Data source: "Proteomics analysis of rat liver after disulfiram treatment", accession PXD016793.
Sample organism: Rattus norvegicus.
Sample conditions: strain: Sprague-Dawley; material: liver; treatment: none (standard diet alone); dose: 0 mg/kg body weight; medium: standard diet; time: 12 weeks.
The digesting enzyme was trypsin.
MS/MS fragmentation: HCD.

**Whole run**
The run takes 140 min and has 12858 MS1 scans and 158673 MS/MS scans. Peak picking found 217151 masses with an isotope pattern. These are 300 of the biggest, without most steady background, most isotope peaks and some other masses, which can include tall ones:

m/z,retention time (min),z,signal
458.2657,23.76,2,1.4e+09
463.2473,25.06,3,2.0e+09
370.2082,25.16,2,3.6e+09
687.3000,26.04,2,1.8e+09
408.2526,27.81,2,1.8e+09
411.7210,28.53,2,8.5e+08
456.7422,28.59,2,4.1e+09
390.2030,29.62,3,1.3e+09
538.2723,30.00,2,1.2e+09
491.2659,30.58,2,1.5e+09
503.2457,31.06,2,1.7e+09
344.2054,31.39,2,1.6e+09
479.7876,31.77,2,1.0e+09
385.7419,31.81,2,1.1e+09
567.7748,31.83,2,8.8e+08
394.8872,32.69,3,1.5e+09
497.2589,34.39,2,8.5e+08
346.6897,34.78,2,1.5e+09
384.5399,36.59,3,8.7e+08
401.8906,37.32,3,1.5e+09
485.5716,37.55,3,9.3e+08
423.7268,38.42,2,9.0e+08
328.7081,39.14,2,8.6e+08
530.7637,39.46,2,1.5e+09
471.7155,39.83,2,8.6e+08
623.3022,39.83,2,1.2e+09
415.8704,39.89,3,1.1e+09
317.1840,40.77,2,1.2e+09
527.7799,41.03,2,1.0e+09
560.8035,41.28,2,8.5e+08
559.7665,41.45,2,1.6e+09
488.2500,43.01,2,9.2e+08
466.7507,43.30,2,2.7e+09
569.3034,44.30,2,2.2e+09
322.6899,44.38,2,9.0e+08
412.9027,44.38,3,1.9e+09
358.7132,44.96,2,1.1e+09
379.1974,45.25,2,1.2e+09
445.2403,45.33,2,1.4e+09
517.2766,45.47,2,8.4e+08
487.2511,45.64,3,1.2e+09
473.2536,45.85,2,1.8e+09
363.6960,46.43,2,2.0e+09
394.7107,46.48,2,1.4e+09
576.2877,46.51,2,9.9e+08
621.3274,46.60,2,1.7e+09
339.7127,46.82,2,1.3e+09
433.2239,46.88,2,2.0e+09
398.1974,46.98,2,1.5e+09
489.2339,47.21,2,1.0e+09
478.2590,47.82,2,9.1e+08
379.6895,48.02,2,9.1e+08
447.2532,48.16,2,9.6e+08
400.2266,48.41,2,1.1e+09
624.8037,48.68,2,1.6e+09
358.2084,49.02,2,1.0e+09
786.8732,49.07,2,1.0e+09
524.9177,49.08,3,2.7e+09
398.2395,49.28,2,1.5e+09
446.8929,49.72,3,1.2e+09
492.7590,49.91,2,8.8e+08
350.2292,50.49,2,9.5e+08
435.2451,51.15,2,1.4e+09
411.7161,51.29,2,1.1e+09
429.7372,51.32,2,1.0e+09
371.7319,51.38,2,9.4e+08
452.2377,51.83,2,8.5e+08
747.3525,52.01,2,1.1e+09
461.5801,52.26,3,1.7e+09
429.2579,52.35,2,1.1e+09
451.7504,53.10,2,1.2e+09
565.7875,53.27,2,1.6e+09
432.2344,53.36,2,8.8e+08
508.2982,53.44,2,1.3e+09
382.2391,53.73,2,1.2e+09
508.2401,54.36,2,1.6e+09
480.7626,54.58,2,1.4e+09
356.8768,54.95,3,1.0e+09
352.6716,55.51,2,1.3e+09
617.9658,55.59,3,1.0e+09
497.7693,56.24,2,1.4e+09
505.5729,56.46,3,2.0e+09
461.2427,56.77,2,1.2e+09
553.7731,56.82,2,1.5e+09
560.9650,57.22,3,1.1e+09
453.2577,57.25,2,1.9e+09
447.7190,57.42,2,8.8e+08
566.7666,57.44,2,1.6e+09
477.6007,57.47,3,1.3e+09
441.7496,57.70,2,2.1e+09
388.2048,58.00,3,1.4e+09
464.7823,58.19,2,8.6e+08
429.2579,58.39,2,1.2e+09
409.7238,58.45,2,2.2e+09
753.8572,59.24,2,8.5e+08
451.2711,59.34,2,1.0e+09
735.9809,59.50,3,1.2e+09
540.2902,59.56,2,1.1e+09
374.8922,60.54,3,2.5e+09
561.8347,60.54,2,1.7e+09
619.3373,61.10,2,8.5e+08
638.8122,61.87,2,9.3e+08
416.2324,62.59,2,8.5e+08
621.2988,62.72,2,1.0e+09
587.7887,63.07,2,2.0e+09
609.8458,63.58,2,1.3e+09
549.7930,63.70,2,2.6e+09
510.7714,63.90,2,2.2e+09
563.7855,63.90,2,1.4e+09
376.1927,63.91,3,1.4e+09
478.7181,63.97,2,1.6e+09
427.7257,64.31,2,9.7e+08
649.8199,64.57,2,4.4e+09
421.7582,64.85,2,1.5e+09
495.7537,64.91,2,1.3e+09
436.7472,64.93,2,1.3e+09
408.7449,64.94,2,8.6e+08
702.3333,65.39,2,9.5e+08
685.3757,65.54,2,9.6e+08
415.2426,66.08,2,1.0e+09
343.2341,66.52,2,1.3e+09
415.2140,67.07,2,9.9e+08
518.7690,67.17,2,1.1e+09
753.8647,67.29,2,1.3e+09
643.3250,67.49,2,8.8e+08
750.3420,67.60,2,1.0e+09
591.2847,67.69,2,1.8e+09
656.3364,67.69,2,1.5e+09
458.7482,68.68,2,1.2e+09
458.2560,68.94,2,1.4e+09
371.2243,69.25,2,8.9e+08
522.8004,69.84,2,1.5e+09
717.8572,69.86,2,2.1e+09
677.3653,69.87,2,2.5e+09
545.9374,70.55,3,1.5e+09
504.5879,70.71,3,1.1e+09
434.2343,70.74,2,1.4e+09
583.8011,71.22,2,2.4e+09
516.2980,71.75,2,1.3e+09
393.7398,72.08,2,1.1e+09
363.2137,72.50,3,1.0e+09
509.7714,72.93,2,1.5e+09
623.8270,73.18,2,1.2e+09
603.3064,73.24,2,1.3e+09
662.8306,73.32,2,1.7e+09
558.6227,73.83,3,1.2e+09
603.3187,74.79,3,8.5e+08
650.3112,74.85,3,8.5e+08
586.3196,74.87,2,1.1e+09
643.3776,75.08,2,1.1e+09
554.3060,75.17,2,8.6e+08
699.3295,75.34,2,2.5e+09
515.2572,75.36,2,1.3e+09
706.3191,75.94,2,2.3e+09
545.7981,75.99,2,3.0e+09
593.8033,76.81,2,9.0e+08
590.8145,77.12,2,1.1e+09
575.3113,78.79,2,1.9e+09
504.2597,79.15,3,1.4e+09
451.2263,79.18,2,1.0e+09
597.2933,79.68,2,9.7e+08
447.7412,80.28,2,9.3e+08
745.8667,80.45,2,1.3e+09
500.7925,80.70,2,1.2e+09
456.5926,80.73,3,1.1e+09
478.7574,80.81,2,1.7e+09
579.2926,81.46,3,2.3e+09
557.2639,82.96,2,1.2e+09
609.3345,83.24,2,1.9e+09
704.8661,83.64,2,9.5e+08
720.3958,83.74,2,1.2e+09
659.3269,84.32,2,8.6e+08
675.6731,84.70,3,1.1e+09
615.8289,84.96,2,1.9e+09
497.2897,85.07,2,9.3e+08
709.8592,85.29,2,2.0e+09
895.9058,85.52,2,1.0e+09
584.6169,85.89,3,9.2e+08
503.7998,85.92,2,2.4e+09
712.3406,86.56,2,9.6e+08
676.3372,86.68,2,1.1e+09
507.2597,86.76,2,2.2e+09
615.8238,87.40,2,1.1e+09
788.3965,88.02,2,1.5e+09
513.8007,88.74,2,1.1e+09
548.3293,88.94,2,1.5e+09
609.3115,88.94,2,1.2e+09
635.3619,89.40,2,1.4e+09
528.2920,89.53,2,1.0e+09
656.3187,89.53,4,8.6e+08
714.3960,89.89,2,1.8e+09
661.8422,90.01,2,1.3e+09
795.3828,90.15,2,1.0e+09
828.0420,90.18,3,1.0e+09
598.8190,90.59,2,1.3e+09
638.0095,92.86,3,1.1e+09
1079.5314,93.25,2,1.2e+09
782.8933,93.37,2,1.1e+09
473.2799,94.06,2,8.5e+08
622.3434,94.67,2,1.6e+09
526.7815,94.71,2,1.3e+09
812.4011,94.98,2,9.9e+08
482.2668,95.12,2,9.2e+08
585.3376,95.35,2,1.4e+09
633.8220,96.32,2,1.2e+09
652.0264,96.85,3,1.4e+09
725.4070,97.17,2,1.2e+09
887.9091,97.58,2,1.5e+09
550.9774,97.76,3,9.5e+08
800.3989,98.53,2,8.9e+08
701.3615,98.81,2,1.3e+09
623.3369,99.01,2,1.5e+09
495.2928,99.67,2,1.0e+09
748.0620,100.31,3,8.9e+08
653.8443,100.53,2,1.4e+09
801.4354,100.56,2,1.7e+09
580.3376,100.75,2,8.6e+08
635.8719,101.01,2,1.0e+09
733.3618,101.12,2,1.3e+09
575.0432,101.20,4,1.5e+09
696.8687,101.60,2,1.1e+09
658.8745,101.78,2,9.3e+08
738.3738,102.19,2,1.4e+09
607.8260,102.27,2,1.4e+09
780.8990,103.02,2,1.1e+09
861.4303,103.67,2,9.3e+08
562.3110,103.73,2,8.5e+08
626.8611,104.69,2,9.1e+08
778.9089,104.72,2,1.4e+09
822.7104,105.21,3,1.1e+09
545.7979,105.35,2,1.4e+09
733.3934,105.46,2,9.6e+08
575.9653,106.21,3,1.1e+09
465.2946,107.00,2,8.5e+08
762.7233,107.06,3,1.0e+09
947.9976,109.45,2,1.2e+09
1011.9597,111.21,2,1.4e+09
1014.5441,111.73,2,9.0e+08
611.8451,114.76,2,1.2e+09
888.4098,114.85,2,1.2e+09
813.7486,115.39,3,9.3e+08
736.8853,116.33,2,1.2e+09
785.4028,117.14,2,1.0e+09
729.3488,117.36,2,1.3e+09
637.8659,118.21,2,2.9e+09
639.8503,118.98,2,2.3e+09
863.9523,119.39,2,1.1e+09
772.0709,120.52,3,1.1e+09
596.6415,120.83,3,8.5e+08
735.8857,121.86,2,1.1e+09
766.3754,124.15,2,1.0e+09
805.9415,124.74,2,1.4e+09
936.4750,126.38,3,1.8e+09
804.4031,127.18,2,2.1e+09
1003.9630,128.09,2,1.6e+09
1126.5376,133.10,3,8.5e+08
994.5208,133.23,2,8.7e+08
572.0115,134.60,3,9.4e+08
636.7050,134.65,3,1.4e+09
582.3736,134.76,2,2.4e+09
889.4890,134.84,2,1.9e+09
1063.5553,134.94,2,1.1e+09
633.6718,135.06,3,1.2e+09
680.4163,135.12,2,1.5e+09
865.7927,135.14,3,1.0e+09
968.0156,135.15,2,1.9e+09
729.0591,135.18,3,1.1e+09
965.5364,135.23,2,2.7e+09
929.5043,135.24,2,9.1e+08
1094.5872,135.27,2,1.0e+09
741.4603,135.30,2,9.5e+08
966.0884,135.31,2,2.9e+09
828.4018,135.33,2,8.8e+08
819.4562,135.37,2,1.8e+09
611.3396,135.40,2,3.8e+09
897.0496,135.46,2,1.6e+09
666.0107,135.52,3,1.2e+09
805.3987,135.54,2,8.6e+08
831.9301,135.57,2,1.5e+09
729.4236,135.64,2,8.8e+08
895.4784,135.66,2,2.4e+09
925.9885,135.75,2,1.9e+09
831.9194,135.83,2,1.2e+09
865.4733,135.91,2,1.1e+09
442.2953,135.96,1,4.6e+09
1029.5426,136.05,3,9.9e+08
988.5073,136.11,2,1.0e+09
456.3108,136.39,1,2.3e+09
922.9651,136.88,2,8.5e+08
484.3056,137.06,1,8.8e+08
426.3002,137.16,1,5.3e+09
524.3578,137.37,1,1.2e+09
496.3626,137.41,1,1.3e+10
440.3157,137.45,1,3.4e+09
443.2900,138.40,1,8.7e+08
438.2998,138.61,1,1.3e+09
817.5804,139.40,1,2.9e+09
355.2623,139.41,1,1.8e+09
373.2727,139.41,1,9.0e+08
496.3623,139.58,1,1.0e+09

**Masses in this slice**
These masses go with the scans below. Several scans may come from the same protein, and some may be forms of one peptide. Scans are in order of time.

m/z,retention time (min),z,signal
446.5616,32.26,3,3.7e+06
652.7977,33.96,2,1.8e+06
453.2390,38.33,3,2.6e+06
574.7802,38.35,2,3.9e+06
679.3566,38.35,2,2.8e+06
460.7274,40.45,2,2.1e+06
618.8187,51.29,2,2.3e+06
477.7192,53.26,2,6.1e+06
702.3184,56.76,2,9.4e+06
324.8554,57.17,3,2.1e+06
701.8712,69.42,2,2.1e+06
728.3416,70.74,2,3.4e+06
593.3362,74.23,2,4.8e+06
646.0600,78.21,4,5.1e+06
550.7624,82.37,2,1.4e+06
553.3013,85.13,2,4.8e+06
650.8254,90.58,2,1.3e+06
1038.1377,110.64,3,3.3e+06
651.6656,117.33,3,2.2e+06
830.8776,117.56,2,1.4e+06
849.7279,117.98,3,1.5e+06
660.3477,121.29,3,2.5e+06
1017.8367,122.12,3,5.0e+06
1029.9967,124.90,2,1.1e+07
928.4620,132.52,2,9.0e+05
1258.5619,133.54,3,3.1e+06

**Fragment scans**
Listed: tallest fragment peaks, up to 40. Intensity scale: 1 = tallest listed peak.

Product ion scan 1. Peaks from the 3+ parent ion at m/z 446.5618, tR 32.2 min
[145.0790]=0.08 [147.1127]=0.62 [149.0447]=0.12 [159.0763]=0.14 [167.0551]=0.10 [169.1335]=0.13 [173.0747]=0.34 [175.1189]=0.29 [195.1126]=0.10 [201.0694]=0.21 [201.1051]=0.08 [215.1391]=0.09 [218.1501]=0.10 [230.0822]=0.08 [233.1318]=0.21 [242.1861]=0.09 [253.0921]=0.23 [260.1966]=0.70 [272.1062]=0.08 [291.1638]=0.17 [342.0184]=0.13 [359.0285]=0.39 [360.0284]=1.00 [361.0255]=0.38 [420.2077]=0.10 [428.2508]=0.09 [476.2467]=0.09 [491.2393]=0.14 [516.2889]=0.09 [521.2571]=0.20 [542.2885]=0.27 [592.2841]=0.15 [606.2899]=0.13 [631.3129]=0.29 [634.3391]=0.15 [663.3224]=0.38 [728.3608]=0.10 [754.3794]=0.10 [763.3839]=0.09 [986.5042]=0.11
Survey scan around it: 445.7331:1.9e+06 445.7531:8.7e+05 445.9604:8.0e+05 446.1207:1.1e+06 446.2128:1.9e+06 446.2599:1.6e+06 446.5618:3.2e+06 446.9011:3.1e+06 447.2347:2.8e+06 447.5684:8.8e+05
Peak labels: 147.1127 y1 +K; 291.1638 y3 +GS; 420.2077 y4 +E; 521.2571 y5 +T; 634.3391 y6 +L; 763.3839 y7 +E; 253.0921 b2 +DH
Putative IDs: {"DHKPPELTEGSK": "99%"}

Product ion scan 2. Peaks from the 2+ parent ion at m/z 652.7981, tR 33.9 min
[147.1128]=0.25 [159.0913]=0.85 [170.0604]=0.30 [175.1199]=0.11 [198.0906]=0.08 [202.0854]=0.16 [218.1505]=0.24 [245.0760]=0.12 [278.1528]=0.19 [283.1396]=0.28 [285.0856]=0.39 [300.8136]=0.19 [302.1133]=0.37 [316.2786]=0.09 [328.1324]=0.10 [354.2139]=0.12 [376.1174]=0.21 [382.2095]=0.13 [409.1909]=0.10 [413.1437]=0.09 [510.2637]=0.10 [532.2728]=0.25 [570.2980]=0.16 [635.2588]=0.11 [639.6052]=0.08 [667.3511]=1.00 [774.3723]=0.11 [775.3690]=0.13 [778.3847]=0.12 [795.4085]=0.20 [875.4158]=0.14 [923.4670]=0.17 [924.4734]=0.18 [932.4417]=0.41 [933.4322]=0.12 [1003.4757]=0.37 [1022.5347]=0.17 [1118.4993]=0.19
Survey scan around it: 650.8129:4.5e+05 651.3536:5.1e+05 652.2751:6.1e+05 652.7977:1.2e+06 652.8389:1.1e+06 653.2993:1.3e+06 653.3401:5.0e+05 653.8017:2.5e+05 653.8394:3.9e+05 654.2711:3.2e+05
Peak labels: 147.1128 y1 +K; 218.1505 y2 +A; 532.2728 y5 +GQE; 774.3723 y7 +NQ; 875.4158 y8 +T; 932.4417 y9 +G; 1003.4757 y10 +A; 1118.4993 y11 +D; 302.1133 b2 +WD; 159.0913 W immonium
Putative IDs: {"WDAGTNQGQEAK": "99%"}

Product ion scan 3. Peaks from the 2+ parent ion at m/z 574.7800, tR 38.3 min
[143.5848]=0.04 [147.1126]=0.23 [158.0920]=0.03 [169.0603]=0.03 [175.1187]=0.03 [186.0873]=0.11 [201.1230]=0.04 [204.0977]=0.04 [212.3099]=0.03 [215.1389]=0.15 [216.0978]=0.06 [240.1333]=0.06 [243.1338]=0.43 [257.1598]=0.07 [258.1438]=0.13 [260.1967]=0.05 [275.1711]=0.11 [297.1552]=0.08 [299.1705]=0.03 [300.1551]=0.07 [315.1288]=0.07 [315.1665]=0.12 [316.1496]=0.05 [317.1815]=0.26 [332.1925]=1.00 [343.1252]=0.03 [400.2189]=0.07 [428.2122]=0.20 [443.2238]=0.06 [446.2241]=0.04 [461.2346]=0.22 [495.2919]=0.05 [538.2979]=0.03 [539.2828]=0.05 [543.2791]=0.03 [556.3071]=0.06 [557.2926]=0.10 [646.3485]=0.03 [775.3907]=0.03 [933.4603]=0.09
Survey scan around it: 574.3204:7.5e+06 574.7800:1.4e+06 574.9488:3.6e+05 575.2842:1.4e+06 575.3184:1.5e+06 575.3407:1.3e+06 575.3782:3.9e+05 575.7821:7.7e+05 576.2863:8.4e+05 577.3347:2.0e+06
Peak labels: 175.1187 y1 +R; 646.3485 y6; 775.3907 y7 +E; 933.4603 y9 +SA; 216.0978 b2 +SQ; 158.0920 y1-NH3; 400.2189 y3-NH3; 315.1665 y6-NH3(2+)
Putative IDs: {"SQSAEAASELR": "90%"}

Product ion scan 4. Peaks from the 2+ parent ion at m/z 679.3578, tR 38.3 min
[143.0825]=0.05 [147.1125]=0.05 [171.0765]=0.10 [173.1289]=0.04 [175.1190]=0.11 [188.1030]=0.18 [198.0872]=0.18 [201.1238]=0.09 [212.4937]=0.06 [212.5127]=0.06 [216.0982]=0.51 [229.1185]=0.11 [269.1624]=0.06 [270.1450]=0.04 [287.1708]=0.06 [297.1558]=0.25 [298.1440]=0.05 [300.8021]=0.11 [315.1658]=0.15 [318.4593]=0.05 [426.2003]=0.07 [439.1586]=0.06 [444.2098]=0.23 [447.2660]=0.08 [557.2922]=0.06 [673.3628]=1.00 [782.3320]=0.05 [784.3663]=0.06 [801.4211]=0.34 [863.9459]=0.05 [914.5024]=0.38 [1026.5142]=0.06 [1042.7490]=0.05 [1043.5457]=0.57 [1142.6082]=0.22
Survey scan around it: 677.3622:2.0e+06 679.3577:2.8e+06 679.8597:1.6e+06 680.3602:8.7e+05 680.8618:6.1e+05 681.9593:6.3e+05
Peak labels: 175.1190 y1 +R; 447.2660 y4 +SGK; 673.3628 y6 +PE; 801.4211 y7 +Q; 914.5024 y8 +L; 1043.5457 y9 +E; 1142.6082 y10 +V; 216.0982 b2 +NT; 315.1658 b3 +V; 444.2098 b4 +E; 557.2922 b5 +L; 1026.5142 y9-NH3; 198.0872 b2-H2O; 297.1558 b3-H2O; 426.2003 b4-H2O; 188.1030 a2; 287.1708 a3; 173.1289 int(TV-CO); 201.1238 int(TV); 229.1185 int(VE)
Putative IDs: {"NTVELQPESGKR": "99%"}

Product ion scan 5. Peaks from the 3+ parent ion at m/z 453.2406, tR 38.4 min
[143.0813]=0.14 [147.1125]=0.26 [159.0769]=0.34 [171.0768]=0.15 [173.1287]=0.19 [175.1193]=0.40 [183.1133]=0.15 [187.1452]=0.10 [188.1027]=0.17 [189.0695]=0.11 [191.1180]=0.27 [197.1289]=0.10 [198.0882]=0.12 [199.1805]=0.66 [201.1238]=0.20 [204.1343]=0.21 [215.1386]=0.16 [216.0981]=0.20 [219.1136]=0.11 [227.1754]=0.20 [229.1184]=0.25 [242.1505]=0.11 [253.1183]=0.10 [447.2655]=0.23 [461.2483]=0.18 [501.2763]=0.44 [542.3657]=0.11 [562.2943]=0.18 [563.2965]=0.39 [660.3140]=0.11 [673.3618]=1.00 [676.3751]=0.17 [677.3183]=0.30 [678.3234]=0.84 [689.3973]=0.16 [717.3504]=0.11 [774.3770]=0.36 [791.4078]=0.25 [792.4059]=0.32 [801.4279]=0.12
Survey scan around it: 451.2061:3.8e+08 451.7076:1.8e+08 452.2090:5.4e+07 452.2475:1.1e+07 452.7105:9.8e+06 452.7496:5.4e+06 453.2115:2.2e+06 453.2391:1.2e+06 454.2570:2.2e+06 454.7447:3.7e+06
Same neutral mass as scan 4, in a different charge state and at about the same time. Shared peaks include scan 4's b2, y1, y4, y6 and y7.
Peak labels: 175.1193 y1 +R; 447.2655 y4 +SGK; 673.3618 y6 +PE; 801.4279 y7 +Q; 216.0981 b2 +NT; 563.2965 y10-NH3(2+); 198.0882 b2-H2O; 188.1027 a2
Putative IDs: {"NTVELQPESGKR": "90%"}

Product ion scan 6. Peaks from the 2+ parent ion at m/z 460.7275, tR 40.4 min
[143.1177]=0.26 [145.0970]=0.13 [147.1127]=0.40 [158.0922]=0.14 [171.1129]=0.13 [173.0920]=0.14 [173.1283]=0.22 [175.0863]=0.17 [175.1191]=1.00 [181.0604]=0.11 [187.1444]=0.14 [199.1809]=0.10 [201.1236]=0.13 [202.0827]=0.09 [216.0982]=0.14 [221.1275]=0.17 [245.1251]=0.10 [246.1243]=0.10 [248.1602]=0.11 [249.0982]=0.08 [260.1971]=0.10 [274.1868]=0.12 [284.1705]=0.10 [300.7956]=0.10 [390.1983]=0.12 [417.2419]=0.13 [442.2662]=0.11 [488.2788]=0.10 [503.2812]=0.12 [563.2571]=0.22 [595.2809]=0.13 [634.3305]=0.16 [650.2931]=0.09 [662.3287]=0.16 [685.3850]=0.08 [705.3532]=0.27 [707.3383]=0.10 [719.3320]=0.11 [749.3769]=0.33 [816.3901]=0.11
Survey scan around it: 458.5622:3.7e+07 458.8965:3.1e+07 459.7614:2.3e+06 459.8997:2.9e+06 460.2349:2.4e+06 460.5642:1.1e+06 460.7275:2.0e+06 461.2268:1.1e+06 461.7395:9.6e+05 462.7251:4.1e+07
Peak labels: no assignments
Putative IDs: no peptide assigned

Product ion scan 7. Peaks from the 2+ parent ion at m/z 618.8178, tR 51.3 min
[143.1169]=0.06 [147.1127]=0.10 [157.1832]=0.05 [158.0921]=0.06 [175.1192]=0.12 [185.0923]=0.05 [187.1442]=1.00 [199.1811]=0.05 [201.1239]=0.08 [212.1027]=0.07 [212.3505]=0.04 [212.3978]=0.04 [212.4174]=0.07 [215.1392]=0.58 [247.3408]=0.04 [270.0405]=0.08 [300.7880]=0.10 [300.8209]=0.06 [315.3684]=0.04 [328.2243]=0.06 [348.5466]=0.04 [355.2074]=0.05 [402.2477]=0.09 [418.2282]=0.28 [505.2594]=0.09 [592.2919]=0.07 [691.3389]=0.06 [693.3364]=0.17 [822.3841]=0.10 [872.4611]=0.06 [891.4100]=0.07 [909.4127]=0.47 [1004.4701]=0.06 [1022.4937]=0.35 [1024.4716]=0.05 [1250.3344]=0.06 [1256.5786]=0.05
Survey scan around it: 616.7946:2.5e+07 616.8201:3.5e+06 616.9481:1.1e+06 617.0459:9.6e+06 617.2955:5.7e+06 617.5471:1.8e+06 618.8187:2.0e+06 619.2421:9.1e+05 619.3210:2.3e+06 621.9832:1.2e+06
Peak labels: 147.1127 y1 +K; 418.2282 y4 +PSS; 505.2594 y5 +S; 592.2919 y6 +S; 693.3364 y7 +T; 822.3841 y8 +E; 909.4127 y9 +S; 1022.4937 y10 +L; 215.1392 b2 +TL; 328.2243 b3 +L; 891.4100 y9-H2O; 1004.4701 y10-H2O; 187.1442 a2; 185.0923 int(SP); 201.1239 int(LS)
Putative IDs: {"TLLSETSSPSSK": "99%"}

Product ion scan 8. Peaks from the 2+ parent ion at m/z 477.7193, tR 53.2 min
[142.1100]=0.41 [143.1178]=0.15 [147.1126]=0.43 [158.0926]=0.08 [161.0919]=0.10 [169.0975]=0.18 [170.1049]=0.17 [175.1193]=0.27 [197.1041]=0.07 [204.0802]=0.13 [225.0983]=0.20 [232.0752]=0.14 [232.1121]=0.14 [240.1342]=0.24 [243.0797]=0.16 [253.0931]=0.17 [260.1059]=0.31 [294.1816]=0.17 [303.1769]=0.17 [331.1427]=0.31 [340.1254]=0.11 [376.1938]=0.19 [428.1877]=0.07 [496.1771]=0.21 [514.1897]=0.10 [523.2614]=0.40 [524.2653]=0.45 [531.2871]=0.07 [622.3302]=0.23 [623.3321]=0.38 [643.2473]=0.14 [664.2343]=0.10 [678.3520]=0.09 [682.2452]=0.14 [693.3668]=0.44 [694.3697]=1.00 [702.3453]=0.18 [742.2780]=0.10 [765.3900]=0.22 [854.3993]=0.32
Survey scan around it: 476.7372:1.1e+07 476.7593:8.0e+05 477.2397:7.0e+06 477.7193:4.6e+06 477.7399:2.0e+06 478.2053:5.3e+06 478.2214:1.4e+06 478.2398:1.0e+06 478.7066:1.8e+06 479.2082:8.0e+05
Peak labels: no assignments
Putative IDs: no confident match

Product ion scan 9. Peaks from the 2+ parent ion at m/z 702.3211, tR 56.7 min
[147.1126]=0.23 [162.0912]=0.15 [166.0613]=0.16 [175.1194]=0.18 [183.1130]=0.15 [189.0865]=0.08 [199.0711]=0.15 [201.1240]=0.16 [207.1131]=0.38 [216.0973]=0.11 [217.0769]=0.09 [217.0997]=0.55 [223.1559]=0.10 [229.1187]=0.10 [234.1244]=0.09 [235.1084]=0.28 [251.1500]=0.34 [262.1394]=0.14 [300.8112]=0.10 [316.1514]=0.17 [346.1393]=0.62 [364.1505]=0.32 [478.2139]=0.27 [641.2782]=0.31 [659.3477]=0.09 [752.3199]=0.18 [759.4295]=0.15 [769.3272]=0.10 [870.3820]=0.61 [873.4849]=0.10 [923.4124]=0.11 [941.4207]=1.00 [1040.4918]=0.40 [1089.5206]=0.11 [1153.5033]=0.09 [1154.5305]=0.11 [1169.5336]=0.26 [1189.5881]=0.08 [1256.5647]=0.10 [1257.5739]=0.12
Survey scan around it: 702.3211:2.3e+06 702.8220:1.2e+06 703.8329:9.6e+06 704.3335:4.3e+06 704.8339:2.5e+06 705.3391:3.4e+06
Peak labels: 147.1126 y1 +K; 262.1394 y2 +D; 478.2139 y4 +SE; 641.2782 y5 +Y; 870.3820 y7 +TQ; 941.4207 y8 +A; 1040.4918 y9 +V; 1169.5336 y10 +E; 1256.5647 y11 +S; 235.1084 b2 +FS; 364.1505 b3 +E; 923.4124 y8-H2O; 217.0997 b2-H2O; 346.1393 b3-H2O; 207.1131 a2; 201.1240 int(EV-CO); 229.1187 int(EV); 316.1514 int(SEV); 1257.5739 y11 M+1
Putative IDs: {"FSEVATQYSEDK": "99%"}

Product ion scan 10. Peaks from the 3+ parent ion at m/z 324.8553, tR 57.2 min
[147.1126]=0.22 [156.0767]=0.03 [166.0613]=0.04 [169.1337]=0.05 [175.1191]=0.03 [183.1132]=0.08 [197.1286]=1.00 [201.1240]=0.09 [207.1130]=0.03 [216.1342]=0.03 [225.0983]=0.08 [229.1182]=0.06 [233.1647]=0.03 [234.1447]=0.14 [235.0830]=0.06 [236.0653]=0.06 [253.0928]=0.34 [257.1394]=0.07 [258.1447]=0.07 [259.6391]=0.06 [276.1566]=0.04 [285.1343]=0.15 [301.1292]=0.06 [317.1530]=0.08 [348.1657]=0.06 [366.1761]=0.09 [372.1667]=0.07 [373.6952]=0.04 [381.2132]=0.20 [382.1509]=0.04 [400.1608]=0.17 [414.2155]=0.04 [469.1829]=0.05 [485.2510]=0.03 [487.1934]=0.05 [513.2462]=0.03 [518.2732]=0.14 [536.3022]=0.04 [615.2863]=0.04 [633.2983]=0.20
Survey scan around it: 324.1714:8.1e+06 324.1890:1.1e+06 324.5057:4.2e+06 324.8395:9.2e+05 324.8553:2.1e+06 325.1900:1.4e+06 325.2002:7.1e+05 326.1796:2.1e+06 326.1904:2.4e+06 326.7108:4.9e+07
Peak labels: 147.1126 y1 +K; 276.1566 y2 +E; 372.1667 b3 +AYH; 485.2510 b4 +L; 258.1447 y2-H2O; 207.1130 a2
Putative IDs: {"AYHLLVEK": "90%"}

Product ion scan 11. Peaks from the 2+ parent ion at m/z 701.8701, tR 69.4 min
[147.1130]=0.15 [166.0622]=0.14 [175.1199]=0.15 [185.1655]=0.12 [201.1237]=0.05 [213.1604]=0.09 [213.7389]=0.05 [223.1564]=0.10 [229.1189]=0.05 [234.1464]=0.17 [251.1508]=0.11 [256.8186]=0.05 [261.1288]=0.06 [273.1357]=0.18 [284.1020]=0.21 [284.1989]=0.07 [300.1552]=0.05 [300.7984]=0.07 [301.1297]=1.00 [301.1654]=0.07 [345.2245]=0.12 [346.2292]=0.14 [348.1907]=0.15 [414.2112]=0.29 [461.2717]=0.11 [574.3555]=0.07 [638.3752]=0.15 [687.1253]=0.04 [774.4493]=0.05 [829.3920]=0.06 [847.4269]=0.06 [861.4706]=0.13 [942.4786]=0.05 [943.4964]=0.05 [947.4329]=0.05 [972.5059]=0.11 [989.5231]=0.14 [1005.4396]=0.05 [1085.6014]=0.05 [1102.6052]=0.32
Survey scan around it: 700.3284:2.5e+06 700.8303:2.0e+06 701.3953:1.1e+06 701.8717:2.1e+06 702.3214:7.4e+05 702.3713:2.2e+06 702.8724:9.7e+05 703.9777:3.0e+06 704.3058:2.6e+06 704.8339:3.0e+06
Peak labels: 147.1130 y1 +K; 234.1464 y2 +S; 348.1907 y3 +N; 461.2717 y4 +L; 574.3555 y5 +L; 774.4493 y7 +AE; 861.4706 y8 +S; 989.5231 y9 +Q; 1102.6052 y10 +L; 301.1297 b2 +YH; 414.2112 b3 +L; 829.3920 b7; 942.4786 b8 +L; 972.5059 y9-NH3; 1085.6014 y10-NH3; 273.1357 a2; 223.1564 int(HL-CO); 251.1508 int(HL)
Putative IDs: {"YHLQSAELLNSK": "99%"}

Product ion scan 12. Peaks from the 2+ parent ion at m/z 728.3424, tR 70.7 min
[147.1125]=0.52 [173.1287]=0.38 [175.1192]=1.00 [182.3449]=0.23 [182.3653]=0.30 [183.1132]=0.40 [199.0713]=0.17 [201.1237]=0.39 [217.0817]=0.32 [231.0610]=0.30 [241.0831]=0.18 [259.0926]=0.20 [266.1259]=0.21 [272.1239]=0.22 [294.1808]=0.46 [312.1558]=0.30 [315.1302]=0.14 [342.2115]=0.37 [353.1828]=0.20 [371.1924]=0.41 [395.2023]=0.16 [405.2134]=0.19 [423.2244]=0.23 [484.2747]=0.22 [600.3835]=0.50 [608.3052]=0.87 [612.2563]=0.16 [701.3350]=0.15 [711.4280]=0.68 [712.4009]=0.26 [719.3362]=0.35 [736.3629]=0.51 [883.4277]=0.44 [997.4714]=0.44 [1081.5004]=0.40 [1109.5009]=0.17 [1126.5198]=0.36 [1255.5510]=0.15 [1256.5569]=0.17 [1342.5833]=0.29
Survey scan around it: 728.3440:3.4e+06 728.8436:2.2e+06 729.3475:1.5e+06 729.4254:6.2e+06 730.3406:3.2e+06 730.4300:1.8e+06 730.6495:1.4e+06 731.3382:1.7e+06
Peak labels: 147.1125 y1 +K; 294.1808 y2 +F; 423.2244 y3 +E; 608.3052 y5 +GQ; 736.3629 y6 +Q; 883.4277 y7 +F; 997.4714 y8 +N; 1126.5198 y9 +E; 1255.5510 y10 +E; 1342.5833 y11 +S; 201.1237 b2 +LS; 405.2134 y3-H2O; 1109.5009 y9-NH3; 183.1132 b2-H2O; 312.1558 b3-H2O; 173.1287 a2; 719.3362 parent-H2O(2+); 199.0713 int(SE-H2O); 217.0817 int(SE); 241.0831 int(EE-H2O); 259.0926 int(EE); 315.1302 int(GQE); 1256.5569 y10 M+1
Putative IDs: {"LSEENFQGQEFK": "99%"}

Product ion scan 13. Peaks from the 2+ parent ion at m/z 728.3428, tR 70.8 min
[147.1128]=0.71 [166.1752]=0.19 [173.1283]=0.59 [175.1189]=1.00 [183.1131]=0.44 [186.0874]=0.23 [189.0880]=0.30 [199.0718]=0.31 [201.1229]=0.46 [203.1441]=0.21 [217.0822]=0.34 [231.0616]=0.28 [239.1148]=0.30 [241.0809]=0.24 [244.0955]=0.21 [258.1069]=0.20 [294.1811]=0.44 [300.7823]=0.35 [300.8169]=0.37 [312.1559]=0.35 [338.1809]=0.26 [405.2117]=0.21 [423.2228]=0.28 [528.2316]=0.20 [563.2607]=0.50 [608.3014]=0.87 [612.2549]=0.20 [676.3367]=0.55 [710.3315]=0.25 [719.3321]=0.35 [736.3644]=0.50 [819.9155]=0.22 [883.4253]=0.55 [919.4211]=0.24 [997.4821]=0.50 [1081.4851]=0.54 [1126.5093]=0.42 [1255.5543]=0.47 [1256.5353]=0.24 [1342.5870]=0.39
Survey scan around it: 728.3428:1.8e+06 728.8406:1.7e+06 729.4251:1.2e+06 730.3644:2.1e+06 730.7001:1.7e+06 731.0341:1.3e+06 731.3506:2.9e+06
The same precursor as scan 12 and at about the same time. The peaks in common include that scan's y3, y5, y6, y7, y8, y9, y10 and y11.
Peak labels: 147.1128 y1 +K; 294.1811 y2 +F; 423.2228 y3 +E; 608.3014 y5 +GQ; 736.3644 y6 +Q; 883.4253 y7 +F; 997.4821 y8 +N; 1126.5093 y9 +E; 1255.5543 y10 +E; 1342.5870 y11 +S; 201.1229 b2 +LS; 405.2117 y3-H2O; 183.1131 b2-H2O; 312.1559 b3-H2O; 173.1283 a2; 719.3321 parent-H2O(2+); 186.0874 int(QG); 189.0880 int(SE-CO); 199.0718 int(SE-H2O); 217.0822 int(SE); 258.1069 int(QE)
Putative IDs: {"LSEENFQGQEFK": "99%"}

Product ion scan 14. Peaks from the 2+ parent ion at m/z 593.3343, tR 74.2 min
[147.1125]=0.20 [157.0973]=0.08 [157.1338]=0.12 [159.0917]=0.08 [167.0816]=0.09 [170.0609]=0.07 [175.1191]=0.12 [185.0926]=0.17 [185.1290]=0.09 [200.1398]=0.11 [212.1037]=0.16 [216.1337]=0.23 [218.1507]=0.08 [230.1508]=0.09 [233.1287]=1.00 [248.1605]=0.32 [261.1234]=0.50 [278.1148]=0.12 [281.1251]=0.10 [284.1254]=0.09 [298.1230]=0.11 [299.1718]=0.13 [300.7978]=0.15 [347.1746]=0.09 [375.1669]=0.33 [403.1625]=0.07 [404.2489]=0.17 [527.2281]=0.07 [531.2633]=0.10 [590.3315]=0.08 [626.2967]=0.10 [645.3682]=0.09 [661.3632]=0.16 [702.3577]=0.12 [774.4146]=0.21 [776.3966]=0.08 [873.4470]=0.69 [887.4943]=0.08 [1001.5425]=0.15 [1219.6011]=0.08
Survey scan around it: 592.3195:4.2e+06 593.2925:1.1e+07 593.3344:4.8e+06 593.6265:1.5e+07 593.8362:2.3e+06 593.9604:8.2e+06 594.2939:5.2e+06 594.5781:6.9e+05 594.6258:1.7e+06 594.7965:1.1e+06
Peak labels: 175.1191 y1 +R; 645.3682 y6; 774.4146 y7 +E; 887.4943 y8 +I; 1001.5425 y9 +N; 185.1290 b2 +LA; 299.1718 b3 +N; 157.1338 a2
Putative IDs: {"LANIEQATGIR": "90%"}

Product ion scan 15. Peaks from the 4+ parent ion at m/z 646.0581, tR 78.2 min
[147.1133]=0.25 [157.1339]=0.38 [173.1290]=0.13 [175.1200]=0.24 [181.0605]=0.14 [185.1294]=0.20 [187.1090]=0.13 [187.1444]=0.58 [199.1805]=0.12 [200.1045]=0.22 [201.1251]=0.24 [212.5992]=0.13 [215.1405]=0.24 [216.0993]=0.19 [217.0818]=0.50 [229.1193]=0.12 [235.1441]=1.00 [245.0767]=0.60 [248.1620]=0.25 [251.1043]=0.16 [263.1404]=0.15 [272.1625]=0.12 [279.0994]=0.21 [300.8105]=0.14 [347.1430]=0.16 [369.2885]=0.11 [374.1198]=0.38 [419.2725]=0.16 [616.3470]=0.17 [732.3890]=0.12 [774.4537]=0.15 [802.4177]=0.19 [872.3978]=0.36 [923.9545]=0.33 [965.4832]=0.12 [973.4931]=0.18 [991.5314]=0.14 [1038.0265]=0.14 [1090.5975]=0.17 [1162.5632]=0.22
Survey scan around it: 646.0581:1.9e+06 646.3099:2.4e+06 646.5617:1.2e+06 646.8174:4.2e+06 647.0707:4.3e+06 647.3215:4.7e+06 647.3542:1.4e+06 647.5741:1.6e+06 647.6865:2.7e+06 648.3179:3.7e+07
Peak labels: 147.1133 y1 +K; 732.3890 y6; 1162.5632 y10; 923.9545 y16(2+); 973.4931 y17(2+) +V; 263.1404 b2 +VY; 235.1441 a2; 374.1198 int(DEE)
Putative IDs: {"VYDEEVEDQALKTEAEKAEQEK": "90%"}

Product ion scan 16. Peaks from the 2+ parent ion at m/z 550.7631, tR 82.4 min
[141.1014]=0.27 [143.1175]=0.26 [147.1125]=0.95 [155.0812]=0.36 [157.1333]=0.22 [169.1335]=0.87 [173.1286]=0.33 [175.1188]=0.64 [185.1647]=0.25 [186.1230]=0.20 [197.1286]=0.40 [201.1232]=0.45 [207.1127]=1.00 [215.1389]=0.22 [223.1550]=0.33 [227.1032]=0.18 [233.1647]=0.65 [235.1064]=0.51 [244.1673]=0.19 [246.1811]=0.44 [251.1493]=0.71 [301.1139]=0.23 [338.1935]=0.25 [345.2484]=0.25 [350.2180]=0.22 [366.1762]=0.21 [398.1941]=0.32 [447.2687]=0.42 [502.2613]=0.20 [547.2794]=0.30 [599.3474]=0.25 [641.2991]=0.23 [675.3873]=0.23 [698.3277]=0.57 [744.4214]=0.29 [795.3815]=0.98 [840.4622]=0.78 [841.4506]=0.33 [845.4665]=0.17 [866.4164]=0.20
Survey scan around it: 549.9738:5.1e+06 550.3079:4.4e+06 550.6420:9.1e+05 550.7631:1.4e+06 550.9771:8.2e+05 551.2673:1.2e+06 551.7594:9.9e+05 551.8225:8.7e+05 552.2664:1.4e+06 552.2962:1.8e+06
Peak labels: 175.1188 y1 +R; 698.3277 y6; 795.3815 y7 +P; 398.1941 y7(2+); 866.4164 y8 +A; 235.1064 b2 +SF; 207.1127 a2
Putative IDs: {"SFAPGMSTFR": "99%"}

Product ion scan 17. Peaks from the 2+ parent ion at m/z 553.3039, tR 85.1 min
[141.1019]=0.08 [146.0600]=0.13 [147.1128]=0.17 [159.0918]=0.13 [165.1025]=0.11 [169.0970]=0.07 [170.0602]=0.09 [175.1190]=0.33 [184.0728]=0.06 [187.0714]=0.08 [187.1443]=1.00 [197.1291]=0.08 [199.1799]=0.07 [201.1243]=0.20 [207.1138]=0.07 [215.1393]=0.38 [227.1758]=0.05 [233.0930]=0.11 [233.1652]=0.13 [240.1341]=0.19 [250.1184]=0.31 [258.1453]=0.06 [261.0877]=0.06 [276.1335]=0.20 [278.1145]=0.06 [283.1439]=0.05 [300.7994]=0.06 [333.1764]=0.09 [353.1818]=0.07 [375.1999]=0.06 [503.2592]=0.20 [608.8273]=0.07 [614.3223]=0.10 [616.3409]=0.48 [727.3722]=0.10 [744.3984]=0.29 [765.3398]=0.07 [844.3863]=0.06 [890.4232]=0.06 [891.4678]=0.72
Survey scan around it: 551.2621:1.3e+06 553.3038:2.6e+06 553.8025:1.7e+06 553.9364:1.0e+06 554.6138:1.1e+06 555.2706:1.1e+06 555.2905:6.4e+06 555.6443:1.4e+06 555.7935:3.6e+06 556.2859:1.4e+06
Peak labels: 175.1190 y1 +R; 375.1999 y3 +AE; 503.2592 y4 +Q; 616.3409 y5 +I; 744.3984 y6 +Q; 891.4678 y7 +F; 215.1393 b2 +TL; 727.3722 y6-NH3; 197.1291 b2-H2O; 187.1443 a2; 276.1335 int(FQ)
Putative IDs: {"TLFQIQAER": "99%"}

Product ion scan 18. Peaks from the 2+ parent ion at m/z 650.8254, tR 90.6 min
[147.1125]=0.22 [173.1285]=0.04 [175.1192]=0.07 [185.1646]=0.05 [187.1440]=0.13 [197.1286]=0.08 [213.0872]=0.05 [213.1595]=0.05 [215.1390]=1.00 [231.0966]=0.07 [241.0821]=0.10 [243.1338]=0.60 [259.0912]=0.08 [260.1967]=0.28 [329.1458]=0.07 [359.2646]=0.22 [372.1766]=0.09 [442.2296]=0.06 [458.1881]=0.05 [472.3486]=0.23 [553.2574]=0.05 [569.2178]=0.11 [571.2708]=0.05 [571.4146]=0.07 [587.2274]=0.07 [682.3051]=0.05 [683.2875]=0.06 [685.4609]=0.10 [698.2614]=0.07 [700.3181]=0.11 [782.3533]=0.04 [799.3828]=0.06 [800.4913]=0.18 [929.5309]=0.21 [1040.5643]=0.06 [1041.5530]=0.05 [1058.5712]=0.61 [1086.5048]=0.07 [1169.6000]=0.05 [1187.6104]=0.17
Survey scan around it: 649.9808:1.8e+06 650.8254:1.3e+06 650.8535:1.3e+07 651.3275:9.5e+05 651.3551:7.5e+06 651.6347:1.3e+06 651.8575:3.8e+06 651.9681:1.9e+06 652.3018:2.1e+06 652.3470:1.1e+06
Peak labels: 147.1125 y1 +K; 553.2574 y4 +YQD; 700.3181 y5 +F; 1086.5048 y9; 215.1390 b2 +TL; 682.3051 y5-H2O; 683.2875 y5-NH3; 197.1286 b2-H2O; 187.1440 a2
Putative IDs: {"TLDSALFYQDK": "90%"}

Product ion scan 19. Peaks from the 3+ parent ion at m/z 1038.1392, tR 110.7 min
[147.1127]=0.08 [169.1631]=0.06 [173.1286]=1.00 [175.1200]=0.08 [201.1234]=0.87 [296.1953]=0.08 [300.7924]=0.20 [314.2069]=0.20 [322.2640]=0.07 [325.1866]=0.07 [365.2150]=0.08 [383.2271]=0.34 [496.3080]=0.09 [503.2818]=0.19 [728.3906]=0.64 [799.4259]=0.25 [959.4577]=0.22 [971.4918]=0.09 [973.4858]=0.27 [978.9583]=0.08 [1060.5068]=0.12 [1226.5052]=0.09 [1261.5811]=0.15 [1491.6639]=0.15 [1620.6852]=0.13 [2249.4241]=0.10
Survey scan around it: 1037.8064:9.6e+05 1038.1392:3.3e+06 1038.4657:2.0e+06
Peak labels: 147.1127 y1 +K; 503.2818 y5; 728.3906 y7 +PQ; 799.4259 y8 +A; 959.4577 y9 +C[+57.0215]; 1060.5068 y10 +T; 1261.5811 y12 +SN; 1620.6852 y15 +EDD; 201.1234 b2 +TV; 314.2069 b3 +L; 296.1953 b3-H2O; 383.2271 b4-H2O; 496.3080 b5-H2O; 173.1286 a2
Putative IDs: {"TVLSLFDEDEDKVEDDSNTC[+57.0215]APQGGLEK at M+1": "90%"}

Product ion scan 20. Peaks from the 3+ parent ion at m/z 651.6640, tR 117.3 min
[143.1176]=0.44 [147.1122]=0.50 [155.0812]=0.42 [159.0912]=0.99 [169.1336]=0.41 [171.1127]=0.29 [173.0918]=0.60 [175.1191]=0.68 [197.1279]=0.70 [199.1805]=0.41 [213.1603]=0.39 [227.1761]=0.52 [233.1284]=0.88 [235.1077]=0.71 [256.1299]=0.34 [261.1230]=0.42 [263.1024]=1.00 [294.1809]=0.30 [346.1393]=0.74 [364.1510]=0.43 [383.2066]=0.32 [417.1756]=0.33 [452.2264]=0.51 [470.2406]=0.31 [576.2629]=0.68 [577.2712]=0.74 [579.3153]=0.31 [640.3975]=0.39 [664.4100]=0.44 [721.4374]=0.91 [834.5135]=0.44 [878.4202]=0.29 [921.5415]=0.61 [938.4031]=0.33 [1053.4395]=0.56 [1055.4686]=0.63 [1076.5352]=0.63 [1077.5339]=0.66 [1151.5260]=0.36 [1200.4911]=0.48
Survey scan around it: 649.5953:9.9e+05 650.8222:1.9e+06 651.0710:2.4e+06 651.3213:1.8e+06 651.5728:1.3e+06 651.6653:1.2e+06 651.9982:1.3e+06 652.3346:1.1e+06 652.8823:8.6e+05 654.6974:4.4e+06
Peak labels: 147.1122 y1 +K; 294.1809 y2 +F; 579.3153 y5 +GDL; 938.4031 y8 +DDE; 1053.4395 y9 +D; 1200.4911 y10 +F; 640.3975 b6
Putative IDs: {"VKPTTIIFDDDEGDLFK": "90%"}

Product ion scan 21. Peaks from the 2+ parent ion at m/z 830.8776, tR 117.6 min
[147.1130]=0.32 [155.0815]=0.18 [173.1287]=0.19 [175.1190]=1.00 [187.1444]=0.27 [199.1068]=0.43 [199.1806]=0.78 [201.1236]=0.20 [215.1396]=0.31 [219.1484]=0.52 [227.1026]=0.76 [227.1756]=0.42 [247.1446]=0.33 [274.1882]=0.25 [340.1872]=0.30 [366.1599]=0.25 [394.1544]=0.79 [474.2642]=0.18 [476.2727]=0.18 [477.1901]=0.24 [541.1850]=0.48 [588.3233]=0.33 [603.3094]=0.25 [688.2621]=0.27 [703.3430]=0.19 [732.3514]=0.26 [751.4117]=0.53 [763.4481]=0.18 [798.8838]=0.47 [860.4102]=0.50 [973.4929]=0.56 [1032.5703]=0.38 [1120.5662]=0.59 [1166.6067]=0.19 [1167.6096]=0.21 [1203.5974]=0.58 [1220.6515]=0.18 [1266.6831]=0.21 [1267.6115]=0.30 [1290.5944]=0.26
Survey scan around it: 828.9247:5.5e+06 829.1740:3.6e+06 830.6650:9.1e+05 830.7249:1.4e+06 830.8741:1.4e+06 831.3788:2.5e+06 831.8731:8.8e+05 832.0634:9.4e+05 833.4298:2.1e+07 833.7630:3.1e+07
Peak labels: 175.1190 y1 +R; 474.2642 y4 +AID; 603.3094 y5 +E; 732.3514 y6 +E; 860.4102 y7 +Q; 973.4929 y8 +L; 1120.5662 y9 +F; 1267.6115 y10 +M[+15.9949]; 394.1544 b3 +C[+39.9949]LH; 541.1850 b4 +M[+15.9949]; 688.2621 b5 +F; 1203.5974 y10-CH4SO; 477.1901 b4-CH4SO; 366.1599 a3
Putative IDs: {"C[+39.9949]LHM[+15.9949]FLQEEAIDR": "70%"}

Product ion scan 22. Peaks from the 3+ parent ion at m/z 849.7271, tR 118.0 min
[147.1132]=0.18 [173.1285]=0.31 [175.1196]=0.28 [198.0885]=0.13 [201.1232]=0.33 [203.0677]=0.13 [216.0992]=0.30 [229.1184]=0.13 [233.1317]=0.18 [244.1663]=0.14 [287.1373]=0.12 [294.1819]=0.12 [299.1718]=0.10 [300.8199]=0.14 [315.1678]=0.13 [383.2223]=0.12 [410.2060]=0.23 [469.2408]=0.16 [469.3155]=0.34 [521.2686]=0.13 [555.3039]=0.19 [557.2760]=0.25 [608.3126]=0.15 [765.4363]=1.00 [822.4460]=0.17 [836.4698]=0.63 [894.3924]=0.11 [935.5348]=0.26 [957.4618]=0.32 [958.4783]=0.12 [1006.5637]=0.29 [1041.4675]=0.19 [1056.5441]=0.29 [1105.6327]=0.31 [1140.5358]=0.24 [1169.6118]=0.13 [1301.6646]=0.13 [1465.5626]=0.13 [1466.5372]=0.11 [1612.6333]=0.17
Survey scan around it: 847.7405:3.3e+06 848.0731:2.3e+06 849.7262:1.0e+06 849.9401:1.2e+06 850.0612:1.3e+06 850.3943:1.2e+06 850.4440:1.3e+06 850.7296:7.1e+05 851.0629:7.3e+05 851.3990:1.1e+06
Peak labels: 175.1196 y1 +R; 555.3039 y5; 765.4363 y7 +PL; 383.2223 y7(2+); 836.4698 y8 +A; 935.5348 y9 +V; 203.0677 b2 +DS; 1465.5626 b13; 1612.6333 b14 +F
Putative IDs: {"DSSSTDPYHC[+57.0215]LSDFVAPLHSGVR": "90%"}

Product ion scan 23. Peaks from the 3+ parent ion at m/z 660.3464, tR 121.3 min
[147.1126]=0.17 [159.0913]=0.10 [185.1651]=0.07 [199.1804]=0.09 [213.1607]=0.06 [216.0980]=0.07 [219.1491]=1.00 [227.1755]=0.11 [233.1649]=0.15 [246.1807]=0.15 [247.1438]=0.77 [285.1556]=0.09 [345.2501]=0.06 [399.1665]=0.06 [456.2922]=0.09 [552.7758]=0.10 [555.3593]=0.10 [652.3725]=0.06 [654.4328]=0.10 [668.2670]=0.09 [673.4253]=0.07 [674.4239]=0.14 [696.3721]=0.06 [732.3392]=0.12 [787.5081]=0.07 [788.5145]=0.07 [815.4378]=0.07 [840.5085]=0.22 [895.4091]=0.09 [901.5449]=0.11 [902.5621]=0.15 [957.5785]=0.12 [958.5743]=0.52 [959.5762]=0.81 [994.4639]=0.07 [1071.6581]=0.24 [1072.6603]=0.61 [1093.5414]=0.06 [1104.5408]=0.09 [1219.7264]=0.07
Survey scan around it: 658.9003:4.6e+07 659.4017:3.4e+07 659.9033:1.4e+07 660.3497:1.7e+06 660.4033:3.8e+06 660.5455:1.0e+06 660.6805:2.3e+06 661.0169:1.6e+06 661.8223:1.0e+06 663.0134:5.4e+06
Peak labels: 456.2922 y4; 555.3593 y5 +V; 654.4328 y6 +V; 840.5085 y7 +W; 668.2670 b6; 159.0913 W immonium
Putative IDs: {"SSQHNNPQFVWVVPALR": "90%"}

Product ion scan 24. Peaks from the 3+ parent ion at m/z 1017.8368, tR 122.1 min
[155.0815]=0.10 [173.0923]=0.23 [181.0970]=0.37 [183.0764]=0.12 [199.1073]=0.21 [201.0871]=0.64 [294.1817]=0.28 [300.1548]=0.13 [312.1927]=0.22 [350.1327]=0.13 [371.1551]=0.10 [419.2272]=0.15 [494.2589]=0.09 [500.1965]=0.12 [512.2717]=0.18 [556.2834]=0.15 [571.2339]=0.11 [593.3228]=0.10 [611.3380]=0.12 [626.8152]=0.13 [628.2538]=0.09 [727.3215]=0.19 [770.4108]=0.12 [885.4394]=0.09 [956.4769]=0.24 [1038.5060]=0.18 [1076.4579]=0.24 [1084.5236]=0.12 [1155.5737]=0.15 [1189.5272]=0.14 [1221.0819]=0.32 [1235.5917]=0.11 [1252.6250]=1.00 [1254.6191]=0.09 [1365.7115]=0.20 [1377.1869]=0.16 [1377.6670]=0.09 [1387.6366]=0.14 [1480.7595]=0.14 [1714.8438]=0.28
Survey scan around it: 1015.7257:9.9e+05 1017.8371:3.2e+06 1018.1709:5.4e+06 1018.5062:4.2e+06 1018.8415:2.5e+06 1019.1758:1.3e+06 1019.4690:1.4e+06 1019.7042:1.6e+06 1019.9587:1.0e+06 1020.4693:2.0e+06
Peak labels: 419.2272 y4; 556.2834 y5 +H; 770.4108 y7 +TL; 885.4394 y8 +D; 956.4769 y9 +A; 1155.5737 y11 +AQ; 1252.6250 y12 +P; 626.8152 y12(2+); 1365.7115 y13 +L; 1714.8438 y16 +SFD; 1221.0819 y24(2+); 201.0871 b2 +EA; 300.1548 b3 +V; 611.3380 b6 +PTL; 1235.5917 y12-NH3; 183.0764 b2-H2O; 593.3228 b6-H2O; 173.0923 a2; 155.0815 int(PG); 181.0970 int(PT-H2O); 199.1073 int(PT); 294.1817 int(PTL-H2O); 312.1927 int(PTL); 350.1327 int(SFD); 371.1551 int(PGSE); 500.1965 int(PGSEE); 571.2339 int(PGSEEA)
Putative IDs: {"EAVPTLPGSEEAGVSFDLPAQADTLHSANK": "90%"}

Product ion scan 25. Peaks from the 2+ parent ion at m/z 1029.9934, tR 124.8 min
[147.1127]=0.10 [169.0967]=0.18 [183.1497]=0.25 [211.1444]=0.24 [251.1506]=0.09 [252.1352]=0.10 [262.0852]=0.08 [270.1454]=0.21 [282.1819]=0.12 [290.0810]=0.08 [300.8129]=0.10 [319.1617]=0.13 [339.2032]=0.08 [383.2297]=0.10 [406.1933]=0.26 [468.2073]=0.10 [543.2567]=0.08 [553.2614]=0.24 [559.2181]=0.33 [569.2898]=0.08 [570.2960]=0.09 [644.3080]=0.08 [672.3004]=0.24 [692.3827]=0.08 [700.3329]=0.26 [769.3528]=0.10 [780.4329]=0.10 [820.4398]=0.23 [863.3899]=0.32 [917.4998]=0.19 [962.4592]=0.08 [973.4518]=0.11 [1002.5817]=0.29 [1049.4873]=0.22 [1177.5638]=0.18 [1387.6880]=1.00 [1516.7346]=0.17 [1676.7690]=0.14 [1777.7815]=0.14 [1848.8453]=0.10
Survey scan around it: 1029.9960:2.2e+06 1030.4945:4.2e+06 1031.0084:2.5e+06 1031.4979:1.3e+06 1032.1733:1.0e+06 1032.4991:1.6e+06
Peak labels: 147.1127 y1 +K; 319.1617 y3 +GD; 406.1933 y4 +S; 553.2614 y5 +F; 700.3329 y6 +F; 863.3899 y7 +Y; 962.4592 y8 +V; 1049.4873 y9 +S; 1177.5638 y10 +Q; 1387.6880 y12 +PI; 1516.7346 y13 +E; 1676.7690 y14 +C[+57.0215]; 1848.8453 y16 +AT; 973.4518 y17(2+) +P; 211.1444 b2 +IP; 282.1819 b3 +A; 383.2297 b4 +T; 543.2567 b5 +C[+57.0215]; 672.3004 b6 +E; 769.3528 b7 +P; 183.1497 a2; 644.3080 a6; 169.0967 int(PA); 252.1352 int(PAT-H2O); 262.0852 int(TC[+57.0215]); 270.1454 int(PAT); 290.0810 int(C[+57.0215]E); 339.2032 int(PIQ); 559.2181 int(PATC[+57.0215]E)
Putative IDs: {"IPATC[+57.0215]EPIQSVYFFSGDK": "99%"}

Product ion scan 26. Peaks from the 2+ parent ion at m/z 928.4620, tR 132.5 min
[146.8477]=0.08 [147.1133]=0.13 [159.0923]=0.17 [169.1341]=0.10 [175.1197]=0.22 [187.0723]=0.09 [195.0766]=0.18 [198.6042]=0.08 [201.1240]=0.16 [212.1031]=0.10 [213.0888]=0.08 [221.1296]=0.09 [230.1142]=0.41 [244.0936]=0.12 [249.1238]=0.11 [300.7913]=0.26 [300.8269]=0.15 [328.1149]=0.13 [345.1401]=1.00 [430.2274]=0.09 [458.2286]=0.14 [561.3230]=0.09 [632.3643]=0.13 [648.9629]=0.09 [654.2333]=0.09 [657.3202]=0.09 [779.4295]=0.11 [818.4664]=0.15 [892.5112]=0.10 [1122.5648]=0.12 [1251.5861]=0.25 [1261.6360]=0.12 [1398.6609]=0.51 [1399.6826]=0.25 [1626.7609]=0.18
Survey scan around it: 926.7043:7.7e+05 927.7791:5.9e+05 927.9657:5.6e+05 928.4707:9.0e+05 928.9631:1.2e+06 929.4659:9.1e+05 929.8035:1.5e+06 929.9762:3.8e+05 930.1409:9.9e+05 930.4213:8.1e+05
Peak labels: 147.1133 y1 +K; 561.3230 y5; 632.3643 y6 +A; 779.4295 y7 +F; 892.5112 y8 +I; 1122.5648 y10 +DD; 1251.5861 y11 +E; 1398.6609 y12 +F; 1626.7609 y14 +DI; 230.1142 b2 +TQ; 345.1401 b3 +D; 458.2286 b4 +I; 212.1031 b2-H2O; 213.0888 b2-NH3; 328.1149 b3-NH3; 430.2274 a4; 244.0936 int(QD)
Putative IDs: {"TQDIFEDDIFATEAIK": "90%"}

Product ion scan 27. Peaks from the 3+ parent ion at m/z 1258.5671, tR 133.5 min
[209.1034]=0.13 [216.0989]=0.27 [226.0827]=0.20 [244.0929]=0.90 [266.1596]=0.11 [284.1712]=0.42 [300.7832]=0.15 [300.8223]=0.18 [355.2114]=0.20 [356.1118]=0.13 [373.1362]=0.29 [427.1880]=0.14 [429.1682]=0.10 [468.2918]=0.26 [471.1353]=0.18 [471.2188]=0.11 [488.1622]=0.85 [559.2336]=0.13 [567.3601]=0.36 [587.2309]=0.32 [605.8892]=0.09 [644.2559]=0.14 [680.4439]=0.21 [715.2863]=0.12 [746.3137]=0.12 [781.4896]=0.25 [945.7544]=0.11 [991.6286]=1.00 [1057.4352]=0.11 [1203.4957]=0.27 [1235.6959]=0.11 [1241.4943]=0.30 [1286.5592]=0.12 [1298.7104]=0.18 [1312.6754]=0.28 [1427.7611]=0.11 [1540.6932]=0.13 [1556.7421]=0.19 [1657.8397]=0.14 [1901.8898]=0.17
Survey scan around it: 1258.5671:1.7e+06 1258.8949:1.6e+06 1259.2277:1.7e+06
Peak labels: 284.1712 y2 +HK; 355.2114 y3 +A; 468.2918 y4 +L; 567.3601 y5 +V; 680.4439 y6 +I; 781.4896 y7 +T; 991.6286 y9 +PL; 1298.7104 y11 +C[+57.0215]M[+15.9949]; 1657.8397 y14 +TEE; 1901.8898 y16 +DE; 244.0929 b2 +NE; 373.1362 b3 +E; 488.1622 b4 +D; 266.1596 y2-H2O; 226.0827 b2-H2O; 356.1118 b3-NH3; 471.1353 b4-NH3; 216.0989 a2; 209.1034 int(AH)
Putative IDs: {"NEEDIGAGDQGLMFGYATDETEEC[+57.0215]M[+15.9949]PLTIVLAHK at M+3": "80%", "NEEDIGAGDQ[+0.9840]GLMFGYATDETEEC[+57.0215]M[+15.9949]PLTIVLAHK at M+2": "10%"}

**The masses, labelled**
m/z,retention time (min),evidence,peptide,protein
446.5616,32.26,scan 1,DHKPPELTEGSK,Washc2
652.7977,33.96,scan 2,WDAGTNQGQEAK,Washc2
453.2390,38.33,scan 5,NTVELQPESGKR,Ppm1g
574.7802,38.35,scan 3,SQSAEAASELR,a variant or close relative of Washc2
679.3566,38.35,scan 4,NTVELQPESGKR,Ppm1g
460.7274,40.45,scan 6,unknown,-
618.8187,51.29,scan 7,TLLSETSSPSSK,Usp24
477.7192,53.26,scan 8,unknown,-
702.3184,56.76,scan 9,FSEVATQYSEDK,Pin4
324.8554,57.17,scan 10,AYHLLVEK,Mtr
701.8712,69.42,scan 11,YHLQSAELLNSK,Baiap2l1
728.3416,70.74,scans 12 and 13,LSEENFQGQEFK,Mtr
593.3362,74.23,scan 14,LANIEQATGIR,Mtr
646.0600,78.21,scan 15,VYDEEVEDQALKTEAEKAEQEK,Washc2
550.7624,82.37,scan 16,SFAPGMSTFR,Usp24
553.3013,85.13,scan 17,TLFQIQAER,Uap1
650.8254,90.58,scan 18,TLDSALFYQDK,Usp24
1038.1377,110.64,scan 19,TVLSLFDEDEDKVEDDSNTC[+57.0215]APQGGLEK at M+1,Washc2
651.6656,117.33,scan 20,VKPTTIIFDDDEGDLFK,Washc2
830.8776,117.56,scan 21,C[+39.9949]LHM[+15.9949]FLQEEAIDR (uncertain),"RCG36369, isoform CRA_b (A6IQ98), if the peptide is right"
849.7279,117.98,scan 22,DSSSTDPYHC[+57.0215]LSDFVAPLHSGVR,Mtr
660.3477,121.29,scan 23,SSQHNNPQFVWVVPALR,Usp24
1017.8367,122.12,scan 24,EAVPTLPGSEEAGVSFDLPAQADTLHSANK,Washc2
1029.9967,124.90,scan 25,IPATC[+57.0215]EPIQSVYFFSGDK,Vtn
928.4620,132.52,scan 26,TQDIFEDDIFATEAIK,Washc2
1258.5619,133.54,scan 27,NEEDIGAGDQGLMFGYATDETEEC[+57.0215]M[+15.9949]PLTIVLAHK at M+3 (uncertain),Mat2a

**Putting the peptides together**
- Scans 1, 2, 3, 15, 19, 20, 24 and 26: 8 peptides of WASH complex subunit 2 (Washc2, Q80X08) or of its close relatives.
- Scans 7, 16, 18 and 23: 4 peptides of ubiquitinyl hydrolase 1 (Usp24, A0A8I6A2B7). These scans cover residues 638-654, 1146-1157, 1181-1190 and 2262-2272 of its 2637 residues.
- Scans 10, 12, 13, 14 and 22: 4 peptides of Methionine synthase (Mtr, Q9Z2Q4). These scans cover residues 33-44, 507-514, 1060-1082 and 1180-1190 of its 1253 residues.